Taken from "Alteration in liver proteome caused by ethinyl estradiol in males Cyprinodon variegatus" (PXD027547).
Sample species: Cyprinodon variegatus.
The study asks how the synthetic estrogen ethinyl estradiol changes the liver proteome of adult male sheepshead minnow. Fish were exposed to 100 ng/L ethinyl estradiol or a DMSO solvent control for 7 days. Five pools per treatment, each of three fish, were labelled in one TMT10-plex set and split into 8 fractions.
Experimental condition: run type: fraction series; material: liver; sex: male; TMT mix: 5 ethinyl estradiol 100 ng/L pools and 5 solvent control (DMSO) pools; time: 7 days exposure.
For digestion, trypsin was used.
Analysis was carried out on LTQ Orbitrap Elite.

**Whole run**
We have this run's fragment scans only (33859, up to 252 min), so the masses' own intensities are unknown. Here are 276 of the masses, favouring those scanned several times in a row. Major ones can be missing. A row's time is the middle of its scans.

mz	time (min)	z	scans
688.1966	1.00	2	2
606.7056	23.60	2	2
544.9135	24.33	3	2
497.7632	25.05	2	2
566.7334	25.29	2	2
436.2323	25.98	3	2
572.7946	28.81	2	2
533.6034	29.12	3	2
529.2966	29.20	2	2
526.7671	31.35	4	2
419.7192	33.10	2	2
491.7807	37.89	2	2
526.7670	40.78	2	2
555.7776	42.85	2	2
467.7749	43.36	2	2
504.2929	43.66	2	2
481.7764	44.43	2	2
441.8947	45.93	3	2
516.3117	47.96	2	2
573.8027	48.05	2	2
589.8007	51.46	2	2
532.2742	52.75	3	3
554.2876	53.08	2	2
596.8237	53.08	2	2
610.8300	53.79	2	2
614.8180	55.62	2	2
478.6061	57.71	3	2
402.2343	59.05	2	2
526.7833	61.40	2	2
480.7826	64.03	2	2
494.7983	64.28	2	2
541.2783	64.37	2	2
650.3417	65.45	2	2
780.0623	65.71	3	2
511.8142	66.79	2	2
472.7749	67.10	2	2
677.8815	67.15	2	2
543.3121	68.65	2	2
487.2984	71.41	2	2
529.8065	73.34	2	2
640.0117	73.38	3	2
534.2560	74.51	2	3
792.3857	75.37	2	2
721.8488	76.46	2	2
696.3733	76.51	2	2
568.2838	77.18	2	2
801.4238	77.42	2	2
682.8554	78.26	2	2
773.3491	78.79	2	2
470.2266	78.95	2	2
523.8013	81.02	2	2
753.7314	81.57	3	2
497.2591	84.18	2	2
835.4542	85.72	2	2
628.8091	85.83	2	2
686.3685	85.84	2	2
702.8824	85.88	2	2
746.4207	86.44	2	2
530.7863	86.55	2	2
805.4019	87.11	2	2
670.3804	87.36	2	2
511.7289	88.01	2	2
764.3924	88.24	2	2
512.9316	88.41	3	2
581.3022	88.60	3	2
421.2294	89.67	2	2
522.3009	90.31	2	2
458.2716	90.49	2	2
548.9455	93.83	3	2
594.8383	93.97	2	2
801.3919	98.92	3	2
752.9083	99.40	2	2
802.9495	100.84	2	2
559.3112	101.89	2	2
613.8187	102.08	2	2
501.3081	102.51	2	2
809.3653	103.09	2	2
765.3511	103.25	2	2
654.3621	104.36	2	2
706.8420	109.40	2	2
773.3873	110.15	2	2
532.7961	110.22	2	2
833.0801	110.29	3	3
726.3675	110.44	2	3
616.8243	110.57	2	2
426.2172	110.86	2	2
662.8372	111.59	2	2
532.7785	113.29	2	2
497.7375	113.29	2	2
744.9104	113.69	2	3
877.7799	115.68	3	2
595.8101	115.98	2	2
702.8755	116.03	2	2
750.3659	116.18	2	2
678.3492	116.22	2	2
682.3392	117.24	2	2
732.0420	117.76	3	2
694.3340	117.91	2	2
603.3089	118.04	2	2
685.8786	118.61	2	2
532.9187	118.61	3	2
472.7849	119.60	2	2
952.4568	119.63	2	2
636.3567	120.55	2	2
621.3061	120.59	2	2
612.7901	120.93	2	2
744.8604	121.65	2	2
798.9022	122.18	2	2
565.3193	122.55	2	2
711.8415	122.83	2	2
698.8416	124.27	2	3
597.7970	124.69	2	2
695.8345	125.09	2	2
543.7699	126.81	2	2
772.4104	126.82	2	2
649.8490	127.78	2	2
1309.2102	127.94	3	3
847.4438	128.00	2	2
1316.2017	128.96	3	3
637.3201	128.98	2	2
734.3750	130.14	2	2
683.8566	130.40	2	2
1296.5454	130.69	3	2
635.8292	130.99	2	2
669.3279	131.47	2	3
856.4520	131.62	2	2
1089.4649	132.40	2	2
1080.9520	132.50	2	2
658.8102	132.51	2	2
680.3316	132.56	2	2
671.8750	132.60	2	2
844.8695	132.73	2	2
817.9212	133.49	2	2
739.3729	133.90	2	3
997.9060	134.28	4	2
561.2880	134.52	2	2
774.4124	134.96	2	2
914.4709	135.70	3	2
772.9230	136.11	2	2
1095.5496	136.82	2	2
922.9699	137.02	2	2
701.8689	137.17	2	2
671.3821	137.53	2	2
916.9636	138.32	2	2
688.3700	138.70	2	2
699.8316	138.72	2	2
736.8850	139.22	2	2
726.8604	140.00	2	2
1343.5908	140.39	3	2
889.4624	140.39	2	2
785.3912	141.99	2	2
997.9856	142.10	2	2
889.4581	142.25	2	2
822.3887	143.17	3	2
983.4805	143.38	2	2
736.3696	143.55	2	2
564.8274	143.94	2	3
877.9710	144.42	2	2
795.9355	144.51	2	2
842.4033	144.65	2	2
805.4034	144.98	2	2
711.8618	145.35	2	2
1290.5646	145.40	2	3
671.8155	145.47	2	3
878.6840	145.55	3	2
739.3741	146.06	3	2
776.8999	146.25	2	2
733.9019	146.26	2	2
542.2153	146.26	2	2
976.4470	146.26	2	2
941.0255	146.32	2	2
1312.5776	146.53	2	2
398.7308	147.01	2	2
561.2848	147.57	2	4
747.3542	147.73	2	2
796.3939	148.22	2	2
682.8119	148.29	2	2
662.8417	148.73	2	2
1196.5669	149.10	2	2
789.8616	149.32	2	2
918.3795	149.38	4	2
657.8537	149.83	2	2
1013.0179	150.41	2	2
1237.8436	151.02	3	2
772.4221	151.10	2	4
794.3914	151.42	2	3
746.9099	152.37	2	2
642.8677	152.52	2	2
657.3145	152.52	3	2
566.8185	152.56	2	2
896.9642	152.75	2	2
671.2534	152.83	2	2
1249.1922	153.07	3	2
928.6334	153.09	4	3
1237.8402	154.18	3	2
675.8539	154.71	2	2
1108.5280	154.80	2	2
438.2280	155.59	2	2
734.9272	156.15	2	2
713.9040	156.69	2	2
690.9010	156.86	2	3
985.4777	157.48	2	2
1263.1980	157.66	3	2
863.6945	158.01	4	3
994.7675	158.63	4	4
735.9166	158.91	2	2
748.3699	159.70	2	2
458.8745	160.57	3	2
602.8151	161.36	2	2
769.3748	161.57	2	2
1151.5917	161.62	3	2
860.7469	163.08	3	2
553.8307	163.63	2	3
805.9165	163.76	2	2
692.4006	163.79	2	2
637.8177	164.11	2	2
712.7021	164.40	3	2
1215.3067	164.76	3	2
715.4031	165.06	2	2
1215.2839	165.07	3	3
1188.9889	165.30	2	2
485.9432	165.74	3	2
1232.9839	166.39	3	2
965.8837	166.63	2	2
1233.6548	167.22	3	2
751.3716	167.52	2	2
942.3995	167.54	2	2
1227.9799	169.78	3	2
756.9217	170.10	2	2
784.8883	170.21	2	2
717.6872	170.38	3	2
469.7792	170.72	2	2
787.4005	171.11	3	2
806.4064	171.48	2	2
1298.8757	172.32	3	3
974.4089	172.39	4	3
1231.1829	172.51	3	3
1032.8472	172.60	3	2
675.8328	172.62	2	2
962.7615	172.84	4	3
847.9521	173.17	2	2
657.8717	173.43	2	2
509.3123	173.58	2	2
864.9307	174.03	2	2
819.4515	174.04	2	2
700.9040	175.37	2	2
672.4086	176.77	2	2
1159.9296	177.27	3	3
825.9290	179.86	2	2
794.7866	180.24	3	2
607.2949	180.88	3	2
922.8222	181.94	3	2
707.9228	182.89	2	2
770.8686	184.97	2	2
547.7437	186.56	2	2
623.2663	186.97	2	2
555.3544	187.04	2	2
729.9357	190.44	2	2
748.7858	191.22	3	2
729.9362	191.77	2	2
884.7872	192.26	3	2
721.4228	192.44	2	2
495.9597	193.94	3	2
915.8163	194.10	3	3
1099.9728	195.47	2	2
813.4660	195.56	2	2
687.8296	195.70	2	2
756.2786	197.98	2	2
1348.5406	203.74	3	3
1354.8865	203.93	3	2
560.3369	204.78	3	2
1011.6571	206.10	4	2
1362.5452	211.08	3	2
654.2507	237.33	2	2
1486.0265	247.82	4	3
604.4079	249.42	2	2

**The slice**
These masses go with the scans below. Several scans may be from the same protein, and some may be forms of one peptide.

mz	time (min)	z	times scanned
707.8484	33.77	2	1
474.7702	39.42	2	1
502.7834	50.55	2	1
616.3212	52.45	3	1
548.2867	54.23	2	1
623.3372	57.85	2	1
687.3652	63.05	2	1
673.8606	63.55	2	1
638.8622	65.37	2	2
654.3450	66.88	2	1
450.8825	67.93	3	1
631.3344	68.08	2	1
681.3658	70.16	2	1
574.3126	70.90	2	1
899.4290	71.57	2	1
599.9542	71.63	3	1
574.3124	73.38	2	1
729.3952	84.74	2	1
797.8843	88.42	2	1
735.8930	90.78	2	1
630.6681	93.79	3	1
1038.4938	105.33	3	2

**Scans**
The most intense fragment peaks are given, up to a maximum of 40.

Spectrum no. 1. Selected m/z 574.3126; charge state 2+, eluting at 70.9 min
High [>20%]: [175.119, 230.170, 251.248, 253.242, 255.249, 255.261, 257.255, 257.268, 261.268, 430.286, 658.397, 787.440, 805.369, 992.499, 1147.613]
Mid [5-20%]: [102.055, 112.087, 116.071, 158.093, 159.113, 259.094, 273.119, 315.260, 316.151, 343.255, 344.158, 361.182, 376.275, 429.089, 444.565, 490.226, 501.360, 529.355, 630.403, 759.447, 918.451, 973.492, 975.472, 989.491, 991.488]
ID: (+229.16)-LSVEEADR (confidence 99%)
Protein: Catalase (A0A3Q2EEA2)
Annotation: {"Imm-E": 102.06, "Imm-R-17": 112.09, "y1-17": 158.09, "y1": 175.12, "cleaved tag": 230.17, "y2-17": 273.12, "a1": 315.26, "int. SVE": 316.15, "b1": 343.26, "y3-17": 344.16, "y3": 361.18, "b2": 430.29, "y4": 490.23, "a3": 501.36, "b3": 529.36, "a4": 630.40, "b4": 658.40, "a5": 759.45, "b5": 787.44, "y7": 805.37, "parent": 1147.61}

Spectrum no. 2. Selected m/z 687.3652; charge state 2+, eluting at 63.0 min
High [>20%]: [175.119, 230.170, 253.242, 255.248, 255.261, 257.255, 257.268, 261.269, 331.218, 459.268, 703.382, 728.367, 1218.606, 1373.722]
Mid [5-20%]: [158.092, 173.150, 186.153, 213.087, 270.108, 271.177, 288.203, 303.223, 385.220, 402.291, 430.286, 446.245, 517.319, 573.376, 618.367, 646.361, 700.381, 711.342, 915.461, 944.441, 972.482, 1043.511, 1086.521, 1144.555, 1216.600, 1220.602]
ID: (+229.16)-TVSEGPN(+0.98)GNLR (confidence 99%)
Protein: Saccharopine dehydrogenase-like oxidoreductase (A0A3Q2GFU3)
Annotation: {"y1-17": 158.09, "y1": 175.12, "cleaved tag": 230.17, "int. GPN(+0.98)": 270.11, "y2-17": 271.18, "y2": 288.20, "a1": 303.22, "b1": 331.22, "y3-17": 385.22, "a2": 402.29, "b2": 430.29, "y4": 459.27, "b3": 517.32, "a4": 618.37, "b4": 646.36, "b5": 703.38, "y7-17": 711.34, "y7": 728.37, "b7": 915.46, "y9": 944.44, "b8": 972.48, "y10": 1043.51, "b9": 1086.52, "parent": 1373.72}

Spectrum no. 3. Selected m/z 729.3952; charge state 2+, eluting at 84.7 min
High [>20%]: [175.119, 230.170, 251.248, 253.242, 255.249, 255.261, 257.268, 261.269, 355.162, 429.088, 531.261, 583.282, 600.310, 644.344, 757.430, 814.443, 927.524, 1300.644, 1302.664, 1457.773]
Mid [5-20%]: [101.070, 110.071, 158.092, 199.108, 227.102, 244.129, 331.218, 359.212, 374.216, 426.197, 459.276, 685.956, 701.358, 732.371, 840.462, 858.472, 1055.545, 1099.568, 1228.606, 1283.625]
ID: (+229.16)-EGDILTPEQAR (confidence 99%)
Protein: Ribosome assembly factor mrt4 (A0A3Q2CWE3)
Annotation: {"Imm-Q": 101.07, "y1-17": 158.09, "y1": 175.12, "cleaved tag": 230.17, "a1": 331.22, "int. PEQ": 355.16, "b1": 359.21, "y3": 374.22, "int. PEQA": 426.20, "b3": 531.26, "y5-17": 583.28, "y5": 600.31, "b4": 644.34, "y6": 701.36, "b5": 757.43, "y7": 814.44, "b6-18": 840.46, "b6": 858.47, "y8": 927.52, "y10": 1099.57, "parent": 1457.77}

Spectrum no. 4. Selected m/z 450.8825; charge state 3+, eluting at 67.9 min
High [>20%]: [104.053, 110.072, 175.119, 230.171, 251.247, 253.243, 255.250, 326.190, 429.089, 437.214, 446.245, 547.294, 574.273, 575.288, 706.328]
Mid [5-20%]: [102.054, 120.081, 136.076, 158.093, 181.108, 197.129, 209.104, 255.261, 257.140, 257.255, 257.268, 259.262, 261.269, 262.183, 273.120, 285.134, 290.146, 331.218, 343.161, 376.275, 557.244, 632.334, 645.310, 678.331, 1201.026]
ID: (+229.16)-TDEMAHFDR (confidence 99%)
Protein: Catalase (A0A3Q2EEA2)
Annotation: {"Imm-E": 102.05, "Imm-M": 104.05, "Imm-H": 110.07, "Imm-F": 120.08, "y1-17": 158.09, "y1": 175.12, "int. AH-28": 181.11, "int. AH": 209.10, "cleaved tag": 230.17, "int. HF-28": 257.14, "y2-17": 273.12, "int. HF": 285.13, "y2": 290.15, "b1": 331.22, "y3": 437.21, "b2": 446.25, "a3": 547.29, "y4-17": 557.24, "y4": 574.27, "b3": 575.29, "y5": 645.31, "a4": 678.33, "b4": 706.33}

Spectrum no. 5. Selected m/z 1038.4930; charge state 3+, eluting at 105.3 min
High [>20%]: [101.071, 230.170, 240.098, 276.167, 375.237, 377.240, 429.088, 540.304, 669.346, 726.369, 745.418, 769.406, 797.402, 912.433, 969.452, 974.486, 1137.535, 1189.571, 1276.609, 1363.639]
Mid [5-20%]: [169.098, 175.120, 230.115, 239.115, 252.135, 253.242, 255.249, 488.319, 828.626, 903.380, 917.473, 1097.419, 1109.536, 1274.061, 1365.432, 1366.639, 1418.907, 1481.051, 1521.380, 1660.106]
ID: (+229.16)-FYEGAN(+0.98)GPATQQQQSSSQGGDQELVTR (confidence 99%)
Protein: Eukaryotic translation elongation factor 1 delta a (guanine nucleotide exchange protein) (A0A3Q2DKY5)
Annotation: {"Imm-Q": 101.07, "int. PA": 169.10, "y1": 175.12, "int. TQ": 230.12, "cleaved tag": 230.17, "y2": 276.17, "y3": 375.24, "b1": 377.24, "y4": 488.32, "b2": 540.30, "b3": 669.35, "b4": 726.37, "y6": 745.42, "a5": 769.41, "b5": 797.40, "b6": 912.43, "y8": 917.47, "b7": 969.45, "y9": 974.49, "b9": 1137.54, "y11": 1189.57, "y12": 1276.61, "y13": 1363.64, "b11": 1366.64}

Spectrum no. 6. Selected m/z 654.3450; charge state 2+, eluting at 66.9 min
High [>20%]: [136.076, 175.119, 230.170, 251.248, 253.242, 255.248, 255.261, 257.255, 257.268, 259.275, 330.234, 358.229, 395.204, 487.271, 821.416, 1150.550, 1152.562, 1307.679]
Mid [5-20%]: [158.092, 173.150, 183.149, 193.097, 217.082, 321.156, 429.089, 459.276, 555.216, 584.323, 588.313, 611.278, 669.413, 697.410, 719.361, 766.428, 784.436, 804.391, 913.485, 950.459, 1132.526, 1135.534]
ID: (+229.16)-QEPLSEGYR (confidence 99%)
Protein: Histidine triad nucleotide binding protein 2 (A0A3Q2D3Z7)
Annotation: {"Imm-Y": 136.08, "y1-17": 158.09, "y1": 175.12, "cleaved tag": 230.17, "y2-17": 321.16, "a1": 330.23, "b1": 358.23, "y3": 395.20, "a2": 459.28, "b2": 487.27, "b3": 584.32, "y5": 611.28, "a4": 669.41, "b4": 697.41, "b5-18": 766.43, "b5": 784.44, "y7-17": 804.39, "y7": 821.42, "b6": 913.49, "y8": 950.46, "parent": 1307.68}

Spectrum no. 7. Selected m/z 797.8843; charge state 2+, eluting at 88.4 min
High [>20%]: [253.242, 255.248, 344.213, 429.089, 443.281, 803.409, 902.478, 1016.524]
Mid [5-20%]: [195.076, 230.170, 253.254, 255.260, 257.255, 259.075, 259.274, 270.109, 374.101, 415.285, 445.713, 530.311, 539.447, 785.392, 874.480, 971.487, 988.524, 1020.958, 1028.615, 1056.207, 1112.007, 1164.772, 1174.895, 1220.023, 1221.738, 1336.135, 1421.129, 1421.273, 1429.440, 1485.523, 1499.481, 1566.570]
ID: (+229.16)-NVSTGDVNVEM(+15.99)NA (confidence 99%)
Protein: Keratin, type I cytoskeletal 10 (KRT10, P13645, Homo sapiens) (or a close relative), a common contaminant
Annotation: {"cleaved tag": 230.17, "b1": 344.21, "a2": 415.29, "b2": 443.28, "b3": 530.31, "b6-18": 785.39, "b6": 803.41, "a7": 874.48, "b7": 902.48, "a8": 988.52, "b8": 1016.52}

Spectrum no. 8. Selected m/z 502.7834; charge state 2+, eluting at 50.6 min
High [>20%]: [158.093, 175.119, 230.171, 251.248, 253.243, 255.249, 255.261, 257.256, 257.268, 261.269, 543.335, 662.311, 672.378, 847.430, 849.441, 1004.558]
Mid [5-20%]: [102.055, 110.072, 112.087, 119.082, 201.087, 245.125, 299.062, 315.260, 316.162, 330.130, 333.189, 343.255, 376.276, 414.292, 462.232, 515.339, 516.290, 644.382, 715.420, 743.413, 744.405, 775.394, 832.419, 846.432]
ID: (+229.16)-LAEEASR (confidence 99%)
Protein: Histidine triad nucleotide binding protein 2 (A0A3Q2D3Z7)
Annotation: {"Imm-E": 102.06, "Imm-R-17": 112.09, "y1-17": 158.09, "y1": 175.12, "cleaved tag": 230.17, "y2-17": 245.13, "a1": 315.26, "y3-17": 316.16, "int. AEE": 330.13, "y3": 333.19, "b1": 343.26, "b2": 414.29, "y4": 462.23, "a3": 515.34, "b3": 543.34, "a4": 644.38, "y6": 662.31, "b4": 672.38, "a5": 715.42, "b5": 743.41, "parent": 1004.56}

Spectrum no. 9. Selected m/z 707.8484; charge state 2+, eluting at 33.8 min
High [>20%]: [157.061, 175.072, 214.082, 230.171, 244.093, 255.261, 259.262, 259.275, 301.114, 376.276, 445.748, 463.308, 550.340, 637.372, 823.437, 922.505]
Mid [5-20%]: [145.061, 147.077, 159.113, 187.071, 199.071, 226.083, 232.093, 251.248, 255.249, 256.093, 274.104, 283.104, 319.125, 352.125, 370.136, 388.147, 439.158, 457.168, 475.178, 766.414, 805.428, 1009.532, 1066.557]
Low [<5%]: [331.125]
ID: SSSSGSVGESSSK(+229.16) (confidence 99%)
Protein: Keratin, type I cytoskeletal 10 (KRT10, P13645, Homo sapiens) (or a close relative), a common contaminant
Annotation: {"int. SG": 145.06, "a2": 147.08, "b2-18": 157.06, "b2": 175.07, "int. GE": 187.07, "int. SSG-18": 214.08, "cleaved tag": 230.17, "int. SSG": 232.09, "b3-18": 244.09, "int. GES-18": 256.09, "int. GES": 274.10, "int. SSSG": 319.13, "b4-18": 331.13, "y1": 376.28, "b5-18": 388.15, "y2": 463.31, "b6-18": 475.18, "y3": 550.34, "y4": 637.37, "y5": 766.41, "y6-18": 805.43, "y6": 823.44, "y7": 922.51, "y8": 1009.53, "y9": 1066.56}

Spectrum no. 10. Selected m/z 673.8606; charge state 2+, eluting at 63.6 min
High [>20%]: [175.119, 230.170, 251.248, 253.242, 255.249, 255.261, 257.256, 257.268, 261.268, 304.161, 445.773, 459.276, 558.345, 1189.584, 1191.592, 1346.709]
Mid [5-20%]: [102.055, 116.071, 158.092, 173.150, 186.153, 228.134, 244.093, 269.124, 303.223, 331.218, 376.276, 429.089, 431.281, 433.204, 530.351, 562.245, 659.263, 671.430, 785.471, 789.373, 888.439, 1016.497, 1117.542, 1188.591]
ID: (+229.16)-TQVLNEEER (confidence 99%)
Protein: Catalase (A0A3Q2EEA2)
Annotation: {"Imm-E": 102.06, "y1-17": 158.09, "y1": 175.12, "cleaved tag": 230.17, "a1": 303.22, "y2": 304.16, "b1": 331.22, "a2": 431.28, "y3": 433.20, "b2": 459.28, "a3": 530.35, "b3": 558.35, "y4": 562.25, "y5-17": 659.26, "b4": 671.43, "b5": 785.47, "y6": 789.37, "y7": 888.44, "y8": 1016.50, "parent": 1346.71}

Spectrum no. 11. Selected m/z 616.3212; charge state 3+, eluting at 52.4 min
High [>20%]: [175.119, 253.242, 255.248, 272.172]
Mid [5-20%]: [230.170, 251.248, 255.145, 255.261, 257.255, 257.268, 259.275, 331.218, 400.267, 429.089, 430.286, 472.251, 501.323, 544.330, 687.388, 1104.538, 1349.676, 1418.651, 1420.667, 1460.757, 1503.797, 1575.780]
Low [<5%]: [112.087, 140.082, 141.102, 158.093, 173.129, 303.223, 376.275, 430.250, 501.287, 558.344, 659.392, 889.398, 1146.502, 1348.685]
ID: (+229.16)-TVAGESGSADTVRDPR (confidence 99%)
Protein: Catalase (A0A3Q2EEA2)
Annotation: {"Imm-R-17": 112.09, "y1-17": 158.09, "y1": 175.12, "cleaved tag": 230.17, "y2-17": 255.15, "y2": 272.17, "a1": 303.22, "b1": 331.22, "b2": 430.29, "int. DTVR": 472.25, "b3": 501.32, "b4": 558.34, "a5": 659.39, "b5": 687.39, "b10": 1104.54, "b13": 1460.76, "b14": 1575.78}

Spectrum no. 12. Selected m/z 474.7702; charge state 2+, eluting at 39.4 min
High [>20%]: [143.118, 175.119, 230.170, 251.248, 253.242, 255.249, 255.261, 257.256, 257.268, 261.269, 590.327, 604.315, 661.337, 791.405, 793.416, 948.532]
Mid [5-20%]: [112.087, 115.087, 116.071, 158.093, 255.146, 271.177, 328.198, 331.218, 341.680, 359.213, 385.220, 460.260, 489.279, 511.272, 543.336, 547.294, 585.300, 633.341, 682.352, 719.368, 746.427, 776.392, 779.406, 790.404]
ID: (+229.16)-ETSGGLR (confidence 90%)
Protein: Annexin (A0A3Q2DYM4)
Annotation: {"Imm-R-17": 112.09, "y1-17": 158.09, "y1": 175.12, "cleaved tag": 230.17, "y2-17": 271.18, "y3-17": 328.20, "a1": 331.22, "b1": 359.21, "y4-17": 385.22, "b2": 460.26, "y5": 489.28, "b3": 547.29, "y6": 590.33, "b4": 604.32, "a5": 633.34, "b5": 661.34, "parent": 948.53}

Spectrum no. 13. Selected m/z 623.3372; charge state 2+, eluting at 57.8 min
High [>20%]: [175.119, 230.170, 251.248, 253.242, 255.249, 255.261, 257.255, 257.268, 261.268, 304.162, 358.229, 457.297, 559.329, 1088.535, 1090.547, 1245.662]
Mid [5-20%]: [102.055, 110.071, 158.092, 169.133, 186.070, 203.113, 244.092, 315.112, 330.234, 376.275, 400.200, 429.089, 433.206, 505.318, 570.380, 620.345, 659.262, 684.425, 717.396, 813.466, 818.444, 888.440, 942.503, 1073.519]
Compared with scan 10, the neutral mass is about 101.05 Da lighter. Shared peaks include that scan's y1, y2, y3 and y7. Shifted by that mass: that scan's b2 to 358.23 (b1 here), b3 to 457.30 (b2 here), b4 to 570.38 (b3 here), b5 to 684.43 (b4 here).
ID: (+229.16)-QVLNEEER (confidence 99%)
Protein: Catalase (A0A3Q2EEA2)
Annotation: {"Imm-E": 102.06, "y1-17": 158.09, "y1": 175.12, "cleaved tag": 230.17, "y2": 304.16, "a1": 330.23, "b1": 358.23, "y3": 433.21, "b2": 457.30, "b3": 570.38, "y5-17": 659.26, "b4": 684.43, "b5": 813.47, "y7": 888.44, "b6": 942.50, "parent": 1245.66}

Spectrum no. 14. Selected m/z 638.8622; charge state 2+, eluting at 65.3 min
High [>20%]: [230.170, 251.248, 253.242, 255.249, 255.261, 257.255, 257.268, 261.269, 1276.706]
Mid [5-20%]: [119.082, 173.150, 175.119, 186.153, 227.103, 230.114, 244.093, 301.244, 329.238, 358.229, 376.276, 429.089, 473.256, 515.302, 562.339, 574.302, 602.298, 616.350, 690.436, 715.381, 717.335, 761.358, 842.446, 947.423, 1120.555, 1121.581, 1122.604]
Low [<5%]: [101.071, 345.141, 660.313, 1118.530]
ID: (+229.16)-QDEIGEK(+229.16) (confidence 50%)
Protein: Splicing factor 3B subunit 3 (A0A3Q2E046), if the peptide is right
Annotation: {"Imm-Q": 101.07, "cleaved tag": 230.17, "b1": 358.23, "y1": 376.28, "b2": 473.26, "y3": 562.34, "a3": 574.30, "b3": 602.30, "b4": 715.38, "parent": 1276.71}

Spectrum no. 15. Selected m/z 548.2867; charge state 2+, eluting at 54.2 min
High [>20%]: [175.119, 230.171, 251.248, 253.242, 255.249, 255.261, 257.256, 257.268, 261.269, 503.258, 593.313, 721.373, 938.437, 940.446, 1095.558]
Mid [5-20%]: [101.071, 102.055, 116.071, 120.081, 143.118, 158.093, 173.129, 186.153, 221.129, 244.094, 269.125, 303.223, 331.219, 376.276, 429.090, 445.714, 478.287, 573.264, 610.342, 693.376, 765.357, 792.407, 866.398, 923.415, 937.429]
ID: (+229.16)-TFDQAER (confidence 99%)
Protein: Catalase (A0A3Q2EEA2)
Annotation: {"Imm-Q": 101.07, "Imm-E": 102.06, "Imm-F": 120.08, "y1-17": 158.09, "y1": 175.12, "cleaved tag": 230.17, "a1": 303.22, "b1": 331.22, "b2": 478.29, "y4": 503.26, "b3": 593.31, "a4": 693.38, "b4": 721.37, "y6": 765.36, "b5": 792.41, "parent": 1095.56}

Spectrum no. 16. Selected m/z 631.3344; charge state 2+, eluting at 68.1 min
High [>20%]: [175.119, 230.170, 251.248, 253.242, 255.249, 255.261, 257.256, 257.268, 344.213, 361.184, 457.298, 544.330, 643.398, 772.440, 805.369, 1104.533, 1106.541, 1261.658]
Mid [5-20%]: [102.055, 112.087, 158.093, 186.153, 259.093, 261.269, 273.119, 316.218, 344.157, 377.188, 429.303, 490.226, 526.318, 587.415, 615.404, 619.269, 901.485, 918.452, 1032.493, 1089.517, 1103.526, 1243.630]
Against scan 1, the neutral mass is about 114.04 Da heavier. Recurring here: scan 1's y1, y3, y4 and y7. Moved by the same mass: scan 1's b1 to 457.30 (b2 here), b2 to 544.33 (b3 here), b3 to 643.40 (b4 here), b4 to 772.44 (b5 here), b5 to 901.49 (b6 here).
ID: (+229.16)-NLSVEEADR (confidence 99%)
Protein: Catalase (A0A3Q2EEA2)
Annotation: {"Imm-E": 102.06, "Imm-R-17": 112.09, "y1-17": 158.09, "y1": 175.12, "cleaved tag": 230.17, "y2-17": 273.12, "a1": 316.22, "y3-17": 344.16, "b1": 344.21, "y3": 361.18, "a2": 429.30, "b2": 457.30, "y4": 490.23, "b3-18": 526.32, "b3": 544.33, "a4": 615.40, "y5": 619.27, "b4": 643.40, "b5": 772.44, "y7": 805.37, "b6": 901.49, "y8": 918.45, "parent": 1261.66}

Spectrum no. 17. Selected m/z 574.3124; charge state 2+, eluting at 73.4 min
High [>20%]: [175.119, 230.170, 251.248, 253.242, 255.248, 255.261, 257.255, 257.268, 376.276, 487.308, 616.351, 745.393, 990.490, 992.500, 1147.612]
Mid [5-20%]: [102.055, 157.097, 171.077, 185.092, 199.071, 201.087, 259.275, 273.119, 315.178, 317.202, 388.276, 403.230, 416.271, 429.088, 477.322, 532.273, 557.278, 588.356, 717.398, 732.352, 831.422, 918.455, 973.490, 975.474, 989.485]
ID: (+229.16)-SVAEELDR (confidence 99%)
Protein: Splicing factor 3B subunit 3 (A0A3Q2E046)
Annotation: {"Imm-E": 102.06, "y1": 175.12, "cleaved tag": 230.17, "y2-17": 273.12, "b1": 317.20, "a2": 388.28, "y3": 403.23, "b2": 416.27, "b3": 487.31, "y4": 532.27, "a4": 588.36, "b4": 616.35, "a5": 717.40, "y6": 732.35, "b5": 745.39, "y7": 831.42, "parent": 1147.61}

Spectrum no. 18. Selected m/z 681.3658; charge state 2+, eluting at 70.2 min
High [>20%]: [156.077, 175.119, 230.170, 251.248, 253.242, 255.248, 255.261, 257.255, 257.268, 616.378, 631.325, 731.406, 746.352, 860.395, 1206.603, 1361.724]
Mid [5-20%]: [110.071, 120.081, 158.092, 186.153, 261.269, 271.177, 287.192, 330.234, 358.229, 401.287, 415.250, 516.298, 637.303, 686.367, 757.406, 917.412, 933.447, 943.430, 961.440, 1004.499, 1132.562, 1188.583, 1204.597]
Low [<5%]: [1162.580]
ID: (+229.16)-GAGTDDNTLIR (confidence 99%)
Protein: Annexin (A0A3Q2DYM4)
Annotation: {"y1-17": 158.09, "y1": 175.12, "cleaved tag": 230.17, "y2-17": 271.18, "b1": 287.19, "a2": 330.23, "b2": 358.23, "y3": 401.29, "b3": 415.25, "b4": 516.30, "y5": 616.38, "b5": 631.33, "y6": 731.41, "b6": 746.35, "b7": 860.40, "a8": 933.45, "b8-18": 943.43, "b8": 961.44, "y9": 1004.50, "parent": 1361.72}

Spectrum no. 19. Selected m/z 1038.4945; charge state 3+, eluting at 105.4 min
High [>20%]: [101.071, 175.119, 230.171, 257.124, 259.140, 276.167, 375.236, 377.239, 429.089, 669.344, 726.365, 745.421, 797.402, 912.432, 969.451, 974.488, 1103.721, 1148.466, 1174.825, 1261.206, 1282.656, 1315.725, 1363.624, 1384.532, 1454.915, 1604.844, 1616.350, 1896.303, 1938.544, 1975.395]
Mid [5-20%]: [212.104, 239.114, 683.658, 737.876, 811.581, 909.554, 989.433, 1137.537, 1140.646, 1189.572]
The same precursor as scan 5 and at about the same time. The peaks in common include scan 5's b7, b9, y1, y2, y3, y6, y9 and y11.
ID: (+229.16)-FYEGAN(+0.98)GPATQQQQSSSQGGDQELVTR (confidence 99%)
Protein: Eukaryotic translation elongation factor 1 delta a (guanine nucleotide exchange protein) (A0A3Q2DKY5)
Annotation: {"Imm-Q": 101.07, "y1": 175.12, "cleaved tag": 230.17, "int. QQ": 257.12, "y2-17": 259.14, "y2": 276.17, "y3": 375.24, "b1": 377.24, "b3": 669.34, "b4": 726.37, "y6": 745.42, "b5": 797.40, "b6": 912.43, "b7": 969.45, "y9": 974.49, "b9": 1137.54, "y11": 1189.57}

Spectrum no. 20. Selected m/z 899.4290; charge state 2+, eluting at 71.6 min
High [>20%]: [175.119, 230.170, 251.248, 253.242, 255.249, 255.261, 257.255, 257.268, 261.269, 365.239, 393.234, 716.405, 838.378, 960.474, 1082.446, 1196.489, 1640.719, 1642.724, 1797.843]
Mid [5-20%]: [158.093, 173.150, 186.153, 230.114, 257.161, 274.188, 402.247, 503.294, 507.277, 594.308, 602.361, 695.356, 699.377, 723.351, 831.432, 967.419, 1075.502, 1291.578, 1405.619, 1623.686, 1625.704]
ID: (+229.16)-YNSEDEDNVTQVR (confidence 99%)
Protein: Catalase (A0A3Q2EEA2)
Annotation: {"y1-17": 158.09, "y1": 175.12, "int. TQ": 230.11, "cleaved tag": 230.17, "y2-17": 257.16, "y2": 274.19, "a1": 365.24, "b1": 393.23, "y3": 402.25, "y4": 503.29, "b2": 507.28, "b3": 594.31, "y5": 602.36, "a4": 695.36, "y6-17": 699.38, "y6": 716.41, "b4": 723.35, "y7": 831.43, "b5": 838.38, "y8": 960.47, "b6": 967.42, "y9": 1075.50, "b7": 1082.45, "b8": 1196.49, "y11": 1291.58, "y12": 1405.62, "parent": 1797.84}

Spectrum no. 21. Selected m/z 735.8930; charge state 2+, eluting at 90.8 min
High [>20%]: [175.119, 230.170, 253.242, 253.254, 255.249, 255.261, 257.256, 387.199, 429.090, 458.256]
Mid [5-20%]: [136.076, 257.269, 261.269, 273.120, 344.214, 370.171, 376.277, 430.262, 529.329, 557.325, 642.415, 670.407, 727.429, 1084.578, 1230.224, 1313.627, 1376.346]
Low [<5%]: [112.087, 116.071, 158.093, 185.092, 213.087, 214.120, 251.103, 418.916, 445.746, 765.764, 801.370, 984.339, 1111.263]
ID: (+229.16)-NNVIGIEDPDR (confidence 99%)
Protein: Ependymin-like (A0A3Q2CNJ9)
Annotation: {"Imm-R-17": 112.09, "y1-17": 158.09, "y1": 175.12, "int. DP-28": 185.09, "int. DP": 213.09, "int. NV": 214.12, "cleaved tag": 230.17, "y2-17": 273.12, "b1": 344.21, "y3-17": 370.17, "y3": 387.20, "a2": 430.26, "b2": 458.26, "a3": 529.33, "b3": 557.33, "a4": 642.42, "b4": 670.41, "b5": 727.43, "y7": 801.37, "b8": 1084.58}

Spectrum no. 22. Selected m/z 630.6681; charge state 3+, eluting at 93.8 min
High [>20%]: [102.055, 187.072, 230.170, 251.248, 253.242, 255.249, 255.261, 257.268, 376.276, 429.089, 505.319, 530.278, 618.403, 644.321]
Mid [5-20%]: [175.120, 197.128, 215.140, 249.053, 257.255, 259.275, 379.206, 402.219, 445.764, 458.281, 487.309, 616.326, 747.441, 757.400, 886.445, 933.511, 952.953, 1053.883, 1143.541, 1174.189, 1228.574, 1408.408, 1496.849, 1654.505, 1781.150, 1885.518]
ID: (+229.16)-GDQNLEAGEELEK(+229.16) (confidence 99%)
Protein: Metaxin (A0A3Q2DYX5)
Annotation: {"Imm-E": 102.06, "cleaved tag": 230.17, "y1": 376.28, "b2": 402.22, "y2-18": 487.31, "y2": 505.32, "b3": 530.28, "a4": 616.33, "y3": 618.40, "b4": 644.32, "y4": 747.44, "b5": 757.40, "b6": 886.45, "y6": 933.51, "b9": 1143.54}

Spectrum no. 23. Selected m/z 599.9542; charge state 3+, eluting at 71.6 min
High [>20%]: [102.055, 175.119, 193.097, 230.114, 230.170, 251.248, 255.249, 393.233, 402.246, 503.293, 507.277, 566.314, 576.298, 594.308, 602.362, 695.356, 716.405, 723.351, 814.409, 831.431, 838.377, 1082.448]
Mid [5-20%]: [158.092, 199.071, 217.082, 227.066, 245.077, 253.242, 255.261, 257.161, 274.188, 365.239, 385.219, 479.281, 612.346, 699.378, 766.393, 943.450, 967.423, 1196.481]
Same neutral mass as scan 20, in a different charge state and at about the same time. Recurring here: that scan's b8, y1, y2, y3, y4, y5, y6 and y7.
ID: (+229.16)-YNSEDEDNVTQVR (confidence 99%)
Protein: Catalase (A0A3Q2EEA2)
Annotation: {"Imm-E": 102.06, "y1-17": 158.09, "y1": 175.12, "int. SE-18": 199.07, "int. SE": 217.08, "int. ED-18": 227.07, "int. TQ": 230.11, "cleaved tag": 230.17, "int. ED": 245.08, "y2-17": 257.16, "y2": 274.19, "a1": 365.24, "y3-17": 385.22, "b1": 393.23, "y3": 402.25, "a2": 479.28, "y4": 503.29, "b2": 507.28, "a3": 566.31, "b3-18": 576.30, "b3": 594.31, "y5": 602.36, "a4": 695.36, "y6-17": 699.38, "y6": 716.41, "b4": 723.35, "y7-17": 814.41, "y7": 831.43, "b5": 838.38, "y8-17": 943.45, "b6": 967.42, "b7": 1082.45, "b8": 1196.48}

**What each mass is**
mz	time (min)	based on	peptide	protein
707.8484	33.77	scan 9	SSSSGSVGESSSK(+229.16)	KRT10 of Homo sapiens (or a close relative), a contaminant
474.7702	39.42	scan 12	(+229.16)-ETSGGLR	Annexin (A0A3Q2DYM4)
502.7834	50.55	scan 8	(+229.16)-LAEEASR	Histidine triad nucleotide binding protein 2 (A0A3Q2D3Z7)
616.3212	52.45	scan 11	(+229.16)-TVAGESGSADTVRDPR	Catalase (A0A3Q2EEA2)
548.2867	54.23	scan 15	(+229.16)-TFDQAER	Catalase (A0A3Q2EEA2)
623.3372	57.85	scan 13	(+229.16)-QVLNEEER	Catalase (A0A3Q2EEA2)
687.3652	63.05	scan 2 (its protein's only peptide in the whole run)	(+229.16)-TVSEGPN(+0.98)GNLR	Saccharopine dehydrogenase-like oxidoreductase (A0A3Q2GFU3) (rests on one peptide)
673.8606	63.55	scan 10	(+229.16)-TQVLNEEER	Catalase (A0A3Q2EEA2)
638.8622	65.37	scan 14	(+229.16)-QDEIGEK(+229.16) (only a guess)	Splicing factor 3B subunit 3 (A0A3Q2E046), if the peptide is right
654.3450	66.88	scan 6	(+229.16)-QEPLSEGYR	Histidine triad nucleotide binding protein 2 (A0A3Q2D3Z7)
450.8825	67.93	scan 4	(+229.16)-TDEMAHFDR	Catalase (A0A3Q2EEA2)
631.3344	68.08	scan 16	(+229.16)-NLSVEEADR	Catalase (A0A3Q2EEA2)
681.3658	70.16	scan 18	(+229.16)-GAGTDDNTLIR	Annexin (A0A3Q2DYM4)
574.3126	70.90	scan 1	(+229.16)-LSVEEADR	Catalase (A0A3Q2EEA2)
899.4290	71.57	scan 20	(+229.16)-YNSEDEDNVTQVR	Catalase (A0A3Q2EEA2)
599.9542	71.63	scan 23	(+229.16)-YNSEDEDNVTQVR	Catalase (A0A3Q2EEA2)
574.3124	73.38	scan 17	(+229.16)-SVAEELDR	Splicing factor 3B subunit 3 (A0A3Q2E046)
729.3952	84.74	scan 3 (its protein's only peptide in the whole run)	(+229.16)-EGDILTPEQAR	Ribosome assembly factor mrt4 (A0A3Q2CWE3) (rests on one peptide)
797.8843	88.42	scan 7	(+229.16)-NVSTGDVNVEM(+15.99)NA	KRT10 of Homo sapiens (or a close relative), a contaminant
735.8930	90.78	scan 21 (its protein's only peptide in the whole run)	(+229.16)-NNVIGIEDPDR	Ependymin-like (A0A3Q2CNJ9) (rests on one peptide)
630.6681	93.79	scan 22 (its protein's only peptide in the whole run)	(+229.16)-GDQNLEAGEELEK(+229.16)	Metaxin (A0A3Q2DYX5) (rests on one peptide)
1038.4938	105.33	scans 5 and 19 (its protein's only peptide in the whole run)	(+229.16)-FYEGAN(+0.98)GPATQQQQSSSQGGDQELVTR	Eukaryotic translation elongation factor 1 delta a (guanine nucleotide exchange protein) (A0A3Q2DKY5) (rests on one peptide)

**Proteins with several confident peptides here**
- Scans 1, 4, 10, 11, 13, 15, 16, 20 and 23: 8 peptides of Catalase (A0A3Q2EEA2). These scans cover residues 58-66, 115-130, 244-252, 285-291, 432-444 and 448-456 of its 527 residues.
- Scans 6 and 8: 2 peptides of Histidine triad nucleotide binding protein 2 (A0A3Q2D3Z7). These scans cover residues 32-38 and 116-124 of its 155 residues.
- Scans 7 and 9: 2 peptides of Keratin, type I cytoskeletal 10 (KRT10, P13645, Homo sapiens), a common contaminant. These scans cover residues 296-308 and 568-580 of its 584 residues.
- Scans 12 and 18: 2 peptides of Annexin (A0A3Q2DYM4). These scans cover residues 224-230 and 257-267 of its 317 residues.